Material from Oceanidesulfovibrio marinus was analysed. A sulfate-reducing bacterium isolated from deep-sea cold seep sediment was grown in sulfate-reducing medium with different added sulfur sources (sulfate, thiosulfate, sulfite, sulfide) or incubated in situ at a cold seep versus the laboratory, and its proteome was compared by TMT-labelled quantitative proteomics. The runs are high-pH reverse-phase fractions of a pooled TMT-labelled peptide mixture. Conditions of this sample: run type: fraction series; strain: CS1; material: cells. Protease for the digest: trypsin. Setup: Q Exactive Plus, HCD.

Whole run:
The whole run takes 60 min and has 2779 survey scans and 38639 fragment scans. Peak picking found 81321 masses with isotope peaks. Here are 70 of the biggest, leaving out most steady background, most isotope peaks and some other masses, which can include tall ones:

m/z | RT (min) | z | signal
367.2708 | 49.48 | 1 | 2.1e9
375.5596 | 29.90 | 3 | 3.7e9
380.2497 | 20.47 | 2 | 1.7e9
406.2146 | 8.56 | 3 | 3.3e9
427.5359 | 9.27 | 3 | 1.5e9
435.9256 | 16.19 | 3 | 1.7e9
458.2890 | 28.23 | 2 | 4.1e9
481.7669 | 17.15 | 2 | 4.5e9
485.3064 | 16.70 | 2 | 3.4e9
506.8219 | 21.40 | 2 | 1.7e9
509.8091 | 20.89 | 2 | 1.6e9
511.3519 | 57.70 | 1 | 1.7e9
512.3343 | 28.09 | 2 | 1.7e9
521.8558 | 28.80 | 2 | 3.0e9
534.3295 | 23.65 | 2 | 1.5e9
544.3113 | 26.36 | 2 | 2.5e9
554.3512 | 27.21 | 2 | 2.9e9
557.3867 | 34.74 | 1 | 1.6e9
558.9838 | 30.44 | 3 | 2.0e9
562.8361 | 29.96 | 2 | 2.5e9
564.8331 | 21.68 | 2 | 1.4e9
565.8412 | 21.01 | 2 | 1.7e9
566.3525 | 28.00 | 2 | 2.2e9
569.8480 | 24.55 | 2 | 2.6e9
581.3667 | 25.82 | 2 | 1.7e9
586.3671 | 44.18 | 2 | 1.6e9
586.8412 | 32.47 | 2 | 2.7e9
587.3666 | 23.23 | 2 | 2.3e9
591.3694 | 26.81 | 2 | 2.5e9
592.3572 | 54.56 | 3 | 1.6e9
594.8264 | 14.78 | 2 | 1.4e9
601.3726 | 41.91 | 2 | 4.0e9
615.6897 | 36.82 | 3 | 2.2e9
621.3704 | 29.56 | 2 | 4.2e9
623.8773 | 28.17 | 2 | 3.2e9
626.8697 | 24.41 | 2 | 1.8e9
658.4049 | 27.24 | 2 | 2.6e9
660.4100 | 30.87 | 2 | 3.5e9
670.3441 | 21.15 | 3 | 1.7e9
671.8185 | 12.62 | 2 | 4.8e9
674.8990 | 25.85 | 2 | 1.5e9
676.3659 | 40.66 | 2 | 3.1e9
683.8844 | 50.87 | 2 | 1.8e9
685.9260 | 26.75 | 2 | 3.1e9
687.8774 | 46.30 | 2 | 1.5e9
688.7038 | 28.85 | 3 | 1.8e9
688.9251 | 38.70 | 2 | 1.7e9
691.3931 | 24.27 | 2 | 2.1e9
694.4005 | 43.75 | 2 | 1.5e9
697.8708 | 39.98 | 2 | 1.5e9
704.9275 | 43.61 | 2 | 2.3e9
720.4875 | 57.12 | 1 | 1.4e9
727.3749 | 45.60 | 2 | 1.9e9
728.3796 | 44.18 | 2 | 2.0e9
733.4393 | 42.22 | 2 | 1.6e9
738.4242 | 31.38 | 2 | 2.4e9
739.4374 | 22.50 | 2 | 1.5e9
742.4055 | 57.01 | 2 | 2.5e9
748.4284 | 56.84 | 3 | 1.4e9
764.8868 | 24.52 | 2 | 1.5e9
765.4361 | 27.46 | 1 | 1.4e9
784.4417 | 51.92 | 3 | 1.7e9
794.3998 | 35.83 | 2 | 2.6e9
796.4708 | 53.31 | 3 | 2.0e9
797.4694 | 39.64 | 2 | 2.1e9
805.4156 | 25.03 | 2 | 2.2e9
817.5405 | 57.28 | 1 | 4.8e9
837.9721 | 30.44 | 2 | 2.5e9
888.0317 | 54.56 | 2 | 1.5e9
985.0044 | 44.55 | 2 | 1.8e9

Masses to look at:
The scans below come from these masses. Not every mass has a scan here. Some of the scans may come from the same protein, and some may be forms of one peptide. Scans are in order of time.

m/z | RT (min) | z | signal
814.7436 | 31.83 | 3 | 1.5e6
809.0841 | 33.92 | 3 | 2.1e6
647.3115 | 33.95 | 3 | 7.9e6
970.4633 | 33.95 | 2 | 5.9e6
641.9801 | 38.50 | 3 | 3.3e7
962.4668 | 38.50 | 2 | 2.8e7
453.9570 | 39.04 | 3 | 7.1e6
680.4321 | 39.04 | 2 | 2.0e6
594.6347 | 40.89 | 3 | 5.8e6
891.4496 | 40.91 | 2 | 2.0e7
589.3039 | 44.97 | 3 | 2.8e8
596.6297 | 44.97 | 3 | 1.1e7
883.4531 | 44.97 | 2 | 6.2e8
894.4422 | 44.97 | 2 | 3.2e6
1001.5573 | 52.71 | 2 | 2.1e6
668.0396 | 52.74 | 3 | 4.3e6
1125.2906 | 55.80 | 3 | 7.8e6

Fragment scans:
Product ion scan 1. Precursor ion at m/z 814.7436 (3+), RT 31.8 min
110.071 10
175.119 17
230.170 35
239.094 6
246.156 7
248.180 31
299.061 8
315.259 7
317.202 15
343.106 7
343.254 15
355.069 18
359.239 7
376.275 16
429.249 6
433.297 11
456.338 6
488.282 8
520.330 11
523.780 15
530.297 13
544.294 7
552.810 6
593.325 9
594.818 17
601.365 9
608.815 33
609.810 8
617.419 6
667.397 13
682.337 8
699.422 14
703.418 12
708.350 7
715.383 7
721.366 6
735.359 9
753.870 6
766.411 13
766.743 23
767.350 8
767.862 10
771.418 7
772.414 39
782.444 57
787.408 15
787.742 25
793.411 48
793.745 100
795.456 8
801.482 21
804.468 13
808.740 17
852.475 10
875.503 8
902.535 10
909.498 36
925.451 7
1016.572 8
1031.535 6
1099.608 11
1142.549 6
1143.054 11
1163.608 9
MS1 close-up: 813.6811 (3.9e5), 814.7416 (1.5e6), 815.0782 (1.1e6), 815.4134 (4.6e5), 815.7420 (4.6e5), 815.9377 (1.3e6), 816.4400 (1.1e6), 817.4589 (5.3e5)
Proposed peptide: (tmt)-IIQDTYGGM(ox)GN(deam)HGGGAFSGK(tmt) - good, 95%
Fragment assignments: precursor-CH4SO³⁺ M+1 (793.75); precursor-CH4SO³⁺ (793.41); y8 (909.50); cleaved tag (230.17); precursor-H2O³⁺ (808.74); y1 (376.28); y9²⁺ (523.78); b1 (343.25); b4 (699.42); y4 (667.40); y2 (433.30); y3 (520.33); H immonium (110.07); y7 (852.48); y11²⁺ (609.81); y6 (795.46); a1 (315.26); b2 (456.34)

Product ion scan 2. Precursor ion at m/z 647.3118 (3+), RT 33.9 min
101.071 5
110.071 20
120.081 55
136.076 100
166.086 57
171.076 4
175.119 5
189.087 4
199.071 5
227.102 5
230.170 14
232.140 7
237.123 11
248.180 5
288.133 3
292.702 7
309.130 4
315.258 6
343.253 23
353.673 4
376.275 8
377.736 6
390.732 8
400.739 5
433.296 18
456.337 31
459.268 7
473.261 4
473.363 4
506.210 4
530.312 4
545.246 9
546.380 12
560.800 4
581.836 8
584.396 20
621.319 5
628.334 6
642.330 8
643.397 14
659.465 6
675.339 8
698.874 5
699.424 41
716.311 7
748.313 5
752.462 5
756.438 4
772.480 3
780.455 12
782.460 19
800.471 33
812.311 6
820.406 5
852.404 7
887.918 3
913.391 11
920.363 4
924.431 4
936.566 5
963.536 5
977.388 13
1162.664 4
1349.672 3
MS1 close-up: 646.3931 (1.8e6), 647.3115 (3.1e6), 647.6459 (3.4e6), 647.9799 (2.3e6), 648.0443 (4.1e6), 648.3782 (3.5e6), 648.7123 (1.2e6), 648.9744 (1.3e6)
Compared with scan 1, this peptide measures about 502.30 Da lighter. The peaks in common include that scan's b1, b2 and b4.
Proposed peptide: (tmt)-IIQDTYGGM(ox)GNHGGGAF - firm, 99%
Fragment assignments: Y immonium (136.08); y1 (166.09); F immonium (120.08); b4 (699.42); b5 (800.47); b2 (456.34); b1 (343.25); b3 (584.40); H immonium (110.07); b5-H2O (782.46); cleaved tag (230.17); y11 (977.39); y2 (237.12); y11-CH4SO (913.39); y6 (545.25); b15²⁺ (852.40); y8 (716.31); a1 (315.26); Q immonium (101.07); b6 (963.54); y10 (920.36); internal-GNH (309.13); a5 (772.48); b16²⁺ (887.92)

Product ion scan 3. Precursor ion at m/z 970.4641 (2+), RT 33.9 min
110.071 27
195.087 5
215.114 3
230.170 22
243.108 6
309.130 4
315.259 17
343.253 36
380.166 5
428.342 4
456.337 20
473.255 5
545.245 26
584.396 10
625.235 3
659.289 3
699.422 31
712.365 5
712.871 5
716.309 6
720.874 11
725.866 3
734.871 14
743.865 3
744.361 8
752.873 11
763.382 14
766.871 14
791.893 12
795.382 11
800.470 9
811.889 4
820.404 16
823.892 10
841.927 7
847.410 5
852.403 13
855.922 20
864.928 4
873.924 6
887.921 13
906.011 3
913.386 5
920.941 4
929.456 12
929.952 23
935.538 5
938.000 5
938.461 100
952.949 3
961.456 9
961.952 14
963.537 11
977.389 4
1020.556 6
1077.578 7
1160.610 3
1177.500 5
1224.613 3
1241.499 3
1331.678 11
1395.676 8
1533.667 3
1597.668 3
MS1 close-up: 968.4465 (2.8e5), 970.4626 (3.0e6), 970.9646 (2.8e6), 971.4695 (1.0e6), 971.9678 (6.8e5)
The same neutral mass as scan 2, at another charge and at about the same time. The peaks in common include scan 2's b4, b5, b6, b15²⁺, b16²⁺, y6, y8 and y11.
Proposed peptide: (tmt)-IIQDTYGGM(ox)GNHGGGAF - firm, 99%
Fragment assignments: precursor-CH4SO²⁺ (938.46); b1 (343.25); b4 (699.42); H immonium (110.07); y6 (545.25); cleaved tag (230.17); b2 (456.34); a1 (315.26); precursor-NH3²⁺ (961.95); b12²⁺ (766.87); b15²⁺ (852.40); b16²⁺ (887.92); b13²⁺ (795.38); b6 (963.54); b11-CH4SO (1331.68); b14²⁺ (823.89); b3 (584.40); precursor-H2O²⁺ (961.46); b5 (800.47); b11 (1395.68); b8 (1077.58); y8 (716.31); b7 (1020.56); internal-GGGA (243.11); y13-CH4SO (1177.50); y11-CH4SO (913.39); internal-HG (195.09); a6 (935.54); y11 (977.39); a2 (428.34); internal-GNH (309.13); y13 (1241.50); y16-CH4SO (1533.67); b9 (1224.61); y7 (659.29); y16 (1597.67); b9-CH4SO (1160.61)

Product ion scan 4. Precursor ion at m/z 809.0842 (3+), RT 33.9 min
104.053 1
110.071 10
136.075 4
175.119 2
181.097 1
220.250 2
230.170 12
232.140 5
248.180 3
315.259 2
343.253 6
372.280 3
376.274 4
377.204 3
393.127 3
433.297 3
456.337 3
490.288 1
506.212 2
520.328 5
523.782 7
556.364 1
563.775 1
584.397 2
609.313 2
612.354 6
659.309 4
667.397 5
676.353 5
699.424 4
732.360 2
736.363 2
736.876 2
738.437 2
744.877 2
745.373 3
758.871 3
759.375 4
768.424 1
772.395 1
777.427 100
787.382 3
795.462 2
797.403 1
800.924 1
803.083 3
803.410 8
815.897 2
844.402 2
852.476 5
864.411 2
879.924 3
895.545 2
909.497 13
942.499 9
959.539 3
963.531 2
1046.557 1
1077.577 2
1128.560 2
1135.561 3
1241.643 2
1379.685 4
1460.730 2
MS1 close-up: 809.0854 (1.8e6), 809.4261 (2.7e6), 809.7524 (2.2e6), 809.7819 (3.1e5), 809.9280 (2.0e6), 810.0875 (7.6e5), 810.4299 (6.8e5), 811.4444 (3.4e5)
Relative to scan 1, this peptide measures about 16.98 Da lighter. The peaks in common include that scan's y1, y2, y3, y4, y6, y7, y8 and y9²⁺.
Proposed peptide: (tmt)-IIQDTYGGMGNHGGGAFSGK(tmt) - firm, 99%
Fragment assignments: y8 (909.50); cleaved tag (230.17); H immonium (110.07); precursor-NH3³⁺ (803.41); y9²⁺ (523.78); b1 (343.25); y3 (520.33); y4 (667.40); y7 (852.48); y1 (376.27); b4 (699.42); Y immonium (136.08); b12²⁺ M+1 (759.38); b11 (1379.69); b13²⁺ (787.38); y2 (433.30); b12²⁺ (758.87); precursor-H2O³⁺ (803.08); b16²⁺ (879.92); b2 (456.34); a1 (315.26); b6 (963.53); b8 (1077.58); y5 (738.44); b15²⁺ (844.40); b14²⁺ (815.90); b3 (584.40); y6 (795.46); y11²⁺ (609.31); y9 (1046.56); M immonium (104.05)

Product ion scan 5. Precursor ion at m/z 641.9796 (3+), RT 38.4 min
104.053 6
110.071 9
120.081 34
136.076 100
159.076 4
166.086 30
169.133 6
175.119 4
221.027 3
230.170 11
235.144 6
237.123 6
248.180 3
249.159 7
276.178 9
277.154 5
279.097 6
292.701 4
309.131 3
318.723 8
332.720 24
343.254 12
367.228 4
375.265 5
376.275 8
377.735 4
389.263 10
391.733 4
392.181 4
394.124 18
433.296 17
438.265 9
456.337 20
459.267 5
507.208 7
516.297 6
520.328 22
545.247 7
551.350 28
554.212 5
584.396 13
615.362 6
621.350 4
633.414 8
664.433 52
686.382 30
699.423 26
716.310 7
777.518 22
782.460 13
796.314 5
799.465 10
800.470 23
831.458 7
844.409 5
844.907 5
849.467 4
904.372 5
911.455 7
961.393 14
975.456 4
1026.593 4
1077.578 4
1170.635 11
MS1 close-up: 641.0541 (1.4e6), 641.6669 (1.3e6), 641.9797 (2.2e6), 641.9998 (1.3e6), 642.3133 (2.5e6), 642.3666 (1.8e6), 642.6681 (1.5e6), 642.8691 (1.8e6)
Against scan 2, this peptide measures about 16.00 Da lighter. Recurring here: scan 2's b2, b3, b4, b5, y1, y2, y6 and y8. Moved by the same mass, divided by the ion's charge: that scan's b15²⁺ to 844.41, y10 to 904.37, y11 to 961.39.
Proposed peptide: (tmt)-IIQDTYGGMGNHGGGAF - firm, 99%
Fragment assignments: Y immonium (136.08); F immonium (120.08); y1 (166.09); b4 (699.42); b5 (800.47); b2 (456.34); y11 (961.39); b5-H2O (782.46); b3 (584.40); b1 (343.25); cleaved tag (230.17); H immonium (110.07); y8 (716.31); y6 (545.25); y2 (237.12); M immonium (104.05); b15²⁺ M+1 (844.91); y10 (904.37); b15²⁺ (844.41); b8 (1077.58); internal-GNH (309.13)

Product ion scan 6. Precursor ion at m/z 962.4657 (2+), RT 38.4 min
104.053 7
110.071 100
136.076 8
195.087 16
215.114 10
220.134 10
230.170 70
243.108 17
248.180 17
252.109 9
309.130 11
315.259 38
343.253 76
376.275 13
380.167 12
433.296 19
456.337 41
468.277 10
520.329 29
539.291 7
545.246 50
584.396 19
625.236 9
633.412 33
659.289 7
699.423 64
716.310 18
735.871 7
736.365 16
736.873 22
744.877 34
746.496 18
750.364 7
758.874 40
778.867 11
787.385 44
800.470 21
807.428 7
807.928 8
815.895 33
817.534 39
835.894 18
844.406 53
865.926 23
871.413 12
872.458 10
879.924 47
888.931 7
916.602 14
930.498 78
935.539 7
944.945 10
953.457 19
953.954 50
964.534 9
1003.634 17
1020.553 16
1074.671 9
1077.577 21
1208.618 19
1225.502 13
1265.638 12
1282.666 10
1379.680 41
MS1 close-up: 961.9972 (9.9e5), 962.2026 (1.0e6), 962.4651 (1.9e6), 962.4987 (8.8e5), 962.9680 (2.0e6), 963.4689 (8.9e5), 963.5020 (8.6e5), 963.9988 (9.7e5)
The same neutral mass as scan 5, at another charge and at about the same time. Shared peaks include that scan's b2, b3, b4, b5, b8, b15²⁺, y6 and y8.
Proposed peptide: (tmt)-IIQDTYGGMGNHGGGAF - firm, 99%
Fragment assignments: H immonium (110.07); b1 (343.25); cleaved tag (230.17); b4 (699.42); b15²⁺ (844.41); y6 (545.25); precursor-NH3²⁺ (953.95); b16²⁺ (879.92); b13²⁺ (787.39); b2 (456.34); b11 (1379.68); b12²⁺ (758.87); a1 (315.26); b14²⁺ (815.90); b5 (800.47); b8 (1077.58); b3 (584.40); precursor-H2O²⁺ (953.46); b9 (1208.62); b15-NH3²⁺ (835.89); y8 (716.31); internal-GGGA (243.11); internal-HG (195.09); b7 (1020.55); y13 (1225.50); b10 (1265.64); b16-NH3²⁺ (871.41); b13-NH3²⁺ (778.87); internal-GNH (309.13); internal-NH (252.11); Y immonium (136.08); y7 (659.29); b12-NH3²⁺ (750.36); M immonium (104.05)

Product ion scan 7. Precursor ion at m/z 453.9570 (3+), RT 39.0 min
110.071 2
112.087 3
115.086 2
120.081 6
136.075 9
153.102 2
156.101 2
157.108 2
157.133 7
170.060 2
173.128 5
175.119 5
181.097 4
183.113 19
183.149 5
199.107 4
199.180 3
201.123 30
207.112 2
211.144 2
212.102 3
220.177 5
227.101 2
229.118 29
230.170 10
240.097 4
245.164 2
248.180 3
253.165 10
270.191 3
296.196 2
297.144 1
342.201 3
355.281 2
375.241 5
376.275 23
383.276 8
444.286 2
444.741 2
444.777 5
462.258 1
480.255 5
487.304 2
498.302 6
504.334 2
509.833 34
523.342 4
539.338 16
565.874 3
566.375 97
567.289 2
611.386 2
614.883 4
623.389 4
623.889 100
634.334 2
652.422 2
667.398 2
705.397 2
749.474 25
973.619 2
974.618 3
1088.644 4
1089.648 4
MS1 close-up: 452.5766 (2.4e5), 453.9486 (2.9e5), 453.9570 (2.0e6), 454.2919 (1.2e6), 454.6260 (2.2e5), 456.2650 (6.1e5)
Proposed peptide: LDLLRPIYK(tmt) - firm, 99%
Fragment assignments: y8²⁺ (623.89); y7²⁺ (566.38); y6²⁺ (509.83); a2 (201.12); b2 (229.12); y4 (749.47); y1 (376.28); y2 (539.34); cleaved tag (230.17); Y immonium (136.08); internal-LLR (383.28); internal-DLLR (498.30); y5-NH3²⁺ (444.78); internal-PI-CO (183.15); y4²⁺ (375.24); y8-H2O²⁺ (614.88); internal-LR (270.19); R-NH3 immonium (112.09); b3 (342.20); internal-PI (211.14); y3 (652.42); b5 (611.39)

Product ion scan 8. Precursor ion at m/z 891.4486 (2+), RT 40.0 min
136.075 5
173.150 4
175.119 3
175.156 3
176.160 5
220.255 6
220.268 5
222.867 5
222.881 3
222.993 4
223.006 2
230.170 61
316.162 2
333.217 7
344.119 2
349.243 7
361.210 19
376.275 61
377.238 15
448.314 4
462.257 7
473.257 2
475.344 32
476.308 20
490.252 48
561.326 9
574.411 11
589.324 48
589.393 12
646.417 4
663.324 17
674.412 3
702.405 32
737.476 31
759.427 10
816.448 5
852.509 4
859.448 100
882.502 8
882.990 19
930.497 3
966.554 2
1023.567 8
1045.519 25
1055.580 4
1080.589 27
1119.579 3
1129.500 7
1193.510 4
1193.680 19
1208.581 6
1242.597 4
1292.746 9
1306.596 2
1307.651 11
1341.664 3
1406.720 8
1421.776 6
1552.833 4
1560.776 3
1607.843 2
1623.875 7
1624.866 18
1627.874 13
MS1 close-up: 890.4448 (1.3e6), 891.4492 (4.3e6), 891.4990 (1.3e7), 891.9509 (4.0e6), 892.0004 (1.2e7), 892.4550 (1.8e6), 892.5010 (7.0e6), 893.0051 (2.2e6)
Proposed peptide: (tmt)-FVIGGPM(ox)GDC(cam)GLTGR - good, 90%
Fragment assignments: precursor-CH4SO²⁺ (859.45); cleaved tag (230.17); b2 (476.31); y6 (663.32); b1 (377.24); b3 (589.39); a1 (349.24); y12 (1193.51); a2 (448.31); b4 (646.42); b9-CH4SO (1055.58); y13-CH4SO (1242.60); b9 (1119.58); y14-CH4SO (1341.66); y1 (175.12); y13 (1306.60); y3-NH3 (316.16)

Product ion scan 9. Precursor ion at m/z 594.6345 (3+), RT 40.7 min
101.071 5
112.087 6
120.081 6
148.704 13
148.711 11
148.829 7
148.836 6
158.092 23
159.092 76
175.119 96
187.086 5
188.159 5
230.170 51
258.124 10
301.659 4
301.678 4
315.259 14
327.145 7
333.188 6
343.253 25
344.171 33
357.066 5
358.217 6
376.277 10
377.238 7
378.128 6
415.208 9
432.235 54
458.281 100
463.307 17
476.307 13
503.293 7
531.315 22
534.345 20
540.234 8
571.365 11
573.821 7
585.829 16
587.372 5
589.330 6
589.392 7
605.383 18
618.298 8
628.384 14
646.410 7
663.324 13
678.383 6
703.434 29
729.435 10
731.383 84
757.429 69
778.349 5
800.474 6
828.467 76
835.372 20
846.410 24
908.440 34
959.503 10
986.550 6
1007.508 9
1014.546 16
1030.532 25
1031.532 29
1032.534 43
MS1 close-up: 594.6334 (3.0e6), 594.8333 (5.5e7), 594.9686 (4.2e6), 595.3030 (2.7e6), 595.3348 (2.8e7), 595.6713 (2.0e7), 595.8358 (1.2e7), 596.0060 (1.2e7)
The same neutral mass as scan 8, in a different charge state. Shared peaks include that scan's b1, b2, b3, b4, y1 and y6.
Proposed peptide: (tmt)-FVIGGPM(ox)GDC(cam)GLTGR - firm, 99%
Fragment assignments: y1 (175.12); cleaved tag (230.17); b5 (703.43); y1-NH3 (158.09); y8 (835.37); b2 (476.31); y6 (663.32); y10²⁺ (540.23); b4 (646.41); b3 (589.39); y5 (503.29); b1 (377.24); F immonium (120.08); R-NH3 immonium (112.09); y3 (333.19); y7 (778.35)
Further peaks fit a co-eluting peptide: (tmt)-LDLGEAWR/2 at m/z 594.83, with y3 (432.24); b2 (458.28); b3 (571.37); y5 (618.30); b4 (628.38); y6 (731.38); b5 (757.43); b6 (828.47); y7 (846.41); b7 (1014.55)

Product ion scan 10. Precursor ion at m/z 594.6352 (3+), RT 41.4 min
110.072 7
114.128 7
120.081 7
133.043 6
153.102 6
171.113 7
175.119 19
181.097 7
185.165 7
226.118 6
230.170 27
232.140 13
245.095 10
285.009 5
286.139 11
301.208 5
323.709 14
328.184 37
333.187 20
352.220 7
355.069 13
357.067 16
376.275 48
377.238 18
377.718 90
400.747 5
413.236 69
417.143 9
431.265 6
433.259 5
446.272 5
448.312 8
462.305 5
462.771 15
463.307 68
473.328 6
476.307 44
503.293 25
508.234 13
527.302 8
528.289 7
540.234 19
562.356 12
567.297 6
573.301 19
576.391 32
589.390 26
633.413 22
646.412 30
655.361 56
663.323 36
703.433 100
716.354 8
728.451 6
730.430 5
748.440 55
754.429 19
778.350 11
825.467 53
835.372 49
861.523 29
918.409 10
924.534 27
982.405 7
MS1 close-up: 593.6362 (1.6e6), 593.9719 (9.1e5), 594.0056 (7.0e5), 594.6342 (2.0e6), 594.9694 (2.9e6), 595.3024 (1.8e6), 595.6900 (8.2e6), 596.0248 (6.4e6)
Same neutral mass as scan 8, in a different charge state. Recurring here: that scan's b1, b2, b3, b4, y1 and y6.
Proposed peptide: (tmt)-FVIGGPM(ox)GDC(cam)GLTGR - firm, 99%
Fragment assignments: b5 (703.43); y8 (835.37); b2 (476.31); y6 (663.32); b4 (646.41); cleaved tag (230.17); b3 (589.39); y5 (503.29); y3 (333.19); y10²⁺ (540.23); precursor-CH4SO³⁺ (573.30); y1 (175.12); b1 (377.24); y10-CH4SO²⁺ (508.23); y2 (232.14); y7 (778.35); y9-CH4SO (918.41); internal-PM(ox)GD (417.14); a2 (448.31); F immonium (120.08); y9 (982.41); C(cam) immonium (133.04); y4 (446.27)

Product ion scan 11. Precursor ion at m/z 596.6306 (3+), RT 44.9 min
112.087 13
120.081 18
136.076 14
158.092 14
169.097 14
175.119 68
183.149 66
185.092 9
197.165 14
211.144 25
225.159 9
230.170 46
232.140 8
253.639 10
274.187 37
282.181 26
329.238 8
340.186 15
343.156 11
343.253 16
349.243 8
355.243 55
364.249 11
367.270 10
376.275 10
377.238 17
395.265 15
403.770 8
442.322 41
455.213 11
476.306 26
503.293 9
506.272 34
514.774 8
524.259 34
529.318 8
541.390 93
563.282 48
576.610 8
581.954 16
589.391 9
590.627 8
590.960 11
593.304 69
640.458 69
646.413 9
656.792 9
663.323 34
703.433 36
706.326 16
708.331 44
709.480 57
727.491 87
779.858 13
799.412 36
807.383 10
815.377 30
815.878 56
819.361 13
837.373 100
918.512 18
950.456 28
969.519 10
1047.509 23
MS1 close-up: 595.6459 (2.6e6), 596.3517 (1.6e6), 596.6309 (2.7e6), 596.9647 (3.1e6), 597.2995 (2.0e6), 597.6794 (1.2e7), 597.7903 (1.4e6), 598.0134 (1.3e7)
Relative to scan 10, this peptide measures about 5.99 Da heavier. Shared peaks include that scan's b2, b3, b4, b5, y1, y2, y5 and y6.
Proposed peptide: (tmt)-FVIGGPMGDC(cam)GLTGR and a sodium ion in place of a proton (+21.982 Da), position not fixed by the fragments - good, 90%
Fragment assignments: y1 (175.12); cleaved tag (230.17); b5 (703.43); y6 (663.32); b2 (476.31); F immonium (120.08); b1 (377.24); y14²⁺ (706.33); y1-NH3 (158.09); R-NH3 immonium (112.09); precursor-NH3³⁺ (590.96); b3 (589.39); y13²⁺ (656.79); y5 (503.29); b4 (646.41); y2 (232.14); precursor-H2O³⁺ (590.63); a1 (349.24)

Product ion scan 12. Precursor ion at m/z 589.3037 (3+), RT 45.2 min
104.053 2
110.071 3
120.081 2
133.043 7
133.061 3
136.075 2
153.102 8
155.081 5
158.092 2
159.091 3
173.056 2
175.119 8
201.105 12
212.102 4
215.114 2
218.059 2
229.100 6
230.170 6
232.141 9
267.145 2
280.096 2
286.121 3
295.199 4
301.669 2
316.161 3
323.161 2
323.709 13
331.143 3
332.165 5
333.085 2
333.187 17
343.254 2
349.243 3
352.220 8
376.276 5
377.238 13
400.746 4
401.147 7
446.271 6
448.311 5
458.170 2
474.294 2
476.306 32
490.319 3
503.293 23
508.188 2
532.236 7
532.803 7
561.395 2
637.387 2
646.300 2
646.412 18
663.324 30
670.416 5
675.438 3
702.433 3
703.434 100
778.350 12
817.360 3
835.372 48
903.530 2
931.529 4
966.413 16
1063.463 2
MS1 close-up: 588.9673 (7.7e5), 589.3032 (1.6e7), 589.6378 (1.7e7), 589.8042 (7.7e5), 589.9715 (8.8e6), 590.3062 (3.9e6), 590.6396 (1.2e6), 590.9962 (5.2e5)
Compared with scan 9, this peptide measures about 15.99 Da lighter. The peaks in common include that scan's b4, b5, y1, y3, y5, y6, y7 and y8. Shifted by that mass, divided by the ion's charge: scan 9's y10²⁺ to 532.24.
Proposed peptide: (tmt)-FVIGGPMGDC(cam)GLTGR - firm, 99%
Fragment assignments: b5 (703.43); y8 (835.37); b2 (476.31); y6 (663.32); y5 (503.29); b4 (646.41); y3 (333.19); y9 (966.41); b1 (377.24); y7 (778.35); internal-PM-CO (201.11); y2 (232.14); y1 (175.12); y10²⁺ (532.24); C(cam) immonium (133.04); internal-PMGD (401.15); cleaved tag (230.17); y4 (446.27); internal-PM (229.10); internal-GP (155.08); a2 (448.31); y6²⁺ (332.17); internal-GGP (212.10); b7 (931.53); a5 (675.44); internal-GPM (286.12); internal-C(cam)GL (331.14); y3-NH3 (316.16); y8-H2O (817.36); a1 (349.24); y1-NH3 (158.09); F immonium (120.08); y10 (1063.46); internal-GDC(cam) (333.09); M immonium (104.05); y6-NH3 (646.30); internal-C(cam)G (218.06); a7 (903.53); internal-GD (173.06); y2-NH3 (215.11); y6-H2O²⁺ (323.16); a3 (561.40)

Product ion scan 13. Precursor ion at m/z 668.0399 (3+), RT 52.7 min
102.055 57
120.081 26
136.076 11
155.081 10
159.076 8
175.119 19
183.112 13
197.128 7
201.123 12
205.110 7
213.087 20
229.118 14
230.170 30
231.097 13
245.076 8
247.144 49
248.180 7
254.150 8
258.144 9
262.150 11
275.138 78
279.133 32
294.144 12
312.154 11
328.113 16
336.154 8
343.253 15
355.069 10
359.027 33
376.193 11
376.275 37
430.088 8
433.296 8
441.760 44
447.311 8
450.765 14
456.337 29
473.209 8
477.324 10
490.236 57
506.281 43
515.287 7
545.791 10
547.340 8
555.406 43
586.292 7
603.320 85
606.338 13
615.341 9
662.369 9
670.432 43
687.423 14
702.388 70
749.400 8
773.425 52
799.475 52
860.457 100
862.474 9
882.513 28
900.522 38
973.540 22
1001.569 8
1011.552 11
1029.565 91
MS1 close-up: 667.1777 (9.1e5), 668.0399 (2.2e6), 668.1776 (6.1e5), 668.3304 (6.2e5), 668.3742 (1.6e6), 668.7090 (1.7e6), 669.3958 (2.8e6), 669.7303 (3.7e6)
Proposed peptide: (tmt)-LIVDETEISAVLNNSR - firm, 99%
Fragment assignments: y8 (860.46); b7 (1029.57); y5 (603.32); y6 (702.39); E immonium (102.06); y4 (490.24); y7 (773.43); b5 (799.48); b3 (555.41); b4 (670.43); b6 (900.52); cleaved tag (230.17); b2 (456.34); b6-H2O (882.51); y9 (973.54); internal-ET-H2O (213.09); y1 (175.12); b1 (343.25); internal-ET (231.10); internal-IS-H2O (183.11); internal-IS (201.12); y3 (376.19); b7-H2O (1011.55); y2 (262.15); internal-SAV (258.14); precursor-NH3³⁺ (662.37); y4-NH3 (473.21); a7 (1001.57); internal-DE (245.08); internal-SA (159.08); y5-NH3 (586.29)

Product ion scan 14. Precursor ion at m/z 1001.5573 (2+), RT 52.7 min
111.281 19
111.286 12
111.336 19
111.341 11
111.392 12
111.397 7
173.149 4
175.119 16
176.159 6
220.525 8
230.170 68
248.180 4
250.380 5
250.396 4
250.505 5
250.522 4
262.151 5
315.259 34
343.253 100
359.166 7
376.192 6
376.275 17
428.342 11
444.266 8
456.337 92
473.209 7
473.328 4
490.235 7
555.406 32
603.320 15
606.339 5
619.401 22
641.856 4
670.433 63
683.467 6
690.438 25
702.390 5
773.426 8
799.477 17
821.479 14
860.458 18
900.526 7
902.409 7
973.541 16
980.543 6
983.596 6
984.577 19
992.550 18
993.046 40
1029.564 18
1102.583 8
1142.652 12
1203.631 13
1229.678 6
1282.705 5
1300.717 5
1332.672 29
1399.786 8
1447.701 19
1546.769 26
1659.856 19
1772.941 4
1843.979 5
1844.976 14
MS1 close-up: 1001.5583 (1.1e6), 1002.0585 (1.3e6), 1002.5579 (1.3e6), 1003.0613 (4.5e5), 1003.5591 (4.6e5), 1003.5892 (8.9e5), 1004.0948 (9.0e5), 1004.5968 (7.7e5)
Same neutral mass as scan 13, at another charge and at about the same time. Shared peaks include scan 13's y2, y3, y4, y5, y6, y7, y8 and y9.
Proposed peptide: (tmt)-LIVDETEISAVLNNSR - firm, 99%
Fragment assignments: b1 (343.25); b2 (456.34); cleaved tag (230.17); b4 (670.43); precursor-NH3²⁺ (993.05); a1 (315.26); b3 (555.41); y12 (1332.67); y14 (1546.77); y15 (1659.86); y13 (1447.70); precursor-H2O²⁺ (992.55); y8 (860.46); b7 (1029.56); b5 (799.48); y1 (175.12); y9 (973.54); y5 (603.32); y11 (1203.63); b8 (1142.65); a2 (428.34); y7 (773.43); b11 (1399.79); y10 (1102.58); y4 (490.24); y4-NH3 (473.21); y3-NH3 (359.17); b6 (900.53); y3 (376.19); b9 (1229.68); y6 (702.39); y2 (262.15); b10 (1300.72); b10-H2O (1282.71)

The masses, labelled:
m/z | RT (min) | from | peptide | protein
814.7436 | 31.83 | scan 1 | (tmt)-IIQDTYGGM(ox)GN(deam)HGGGAFSGK(tmt) | metK
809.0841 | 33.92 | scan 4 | (tmt)-IIQDTYGGMGNHGGGAFSGK(tmt) | metK
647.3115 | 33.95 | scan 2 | (tmt)-IIQDTYGGM(ox)GNHGGGAF | metK
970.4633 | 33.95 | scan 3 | (tmt)-IIQDTYGGM(ox)GNHGGGAF | metK
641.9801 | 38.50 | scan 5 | (tmt)-IIQDTYGGMGNHGGGAF | metK
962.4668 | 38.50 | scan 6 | (tmt)-IIQDTYGGMGNHGGGAF | metK
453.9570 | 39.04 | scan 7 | LDLLRPIYK(tmt) | metK
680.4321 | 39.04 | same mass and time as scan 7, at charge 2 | LDLLRPIYK(tmt) | metK
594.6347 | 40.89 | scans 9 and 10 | (tmt)-FVIGGPM(ox)GDC(cam)GLTGR | metK
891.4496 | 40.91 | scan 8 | (tmt)-FVIGGPM(ox)GDC(cam)GLTGR | metK
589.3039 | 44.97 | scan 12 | (tmt)-FVIGGPMGDC(cam)GLTGR | metK
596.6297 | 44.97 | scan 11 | (tmt)-FVIGGPMGDC(cam)GLTGR, carrying a sodium ion in place of a proton (+21.982 Da) at an undetermined site | metK
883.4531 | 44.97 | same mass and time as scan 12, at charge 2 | (tmt)-FVIGGPMGDC(cam)GLTGR | metK
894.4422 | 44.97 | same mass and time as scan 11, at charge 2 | (tmt)-FVIGGPMGDC(cam)GLTGR plus a sodium ion in place of a proton (+21.982 Da), site not determined | metK
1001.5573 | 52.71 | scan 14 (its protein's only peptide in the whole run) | (tmt)-LIVDETEISAVLNNSR | Cyclophilin-like domain-containing protein (A0ABX6NCA6) (rests on one peptide)
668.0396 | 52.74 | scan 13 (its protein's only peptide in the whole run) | (tmt)-LIVDETEISAVLNNSR | Cyclophilin-like domain-containing protein (A0ABX6NCA6) (rests on one peptide)
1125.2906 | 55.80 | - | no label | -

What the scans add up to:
- Scans 1, 2, 3, 4, 5, 6, 7, 8, 9, 10, 11 and 12: 4 peptides of S-adenosylmethionine synthase (metK, A0A6P1ZJX8). These scans cover residues 235-249, 251-270 and 349-357 of its 389 residues.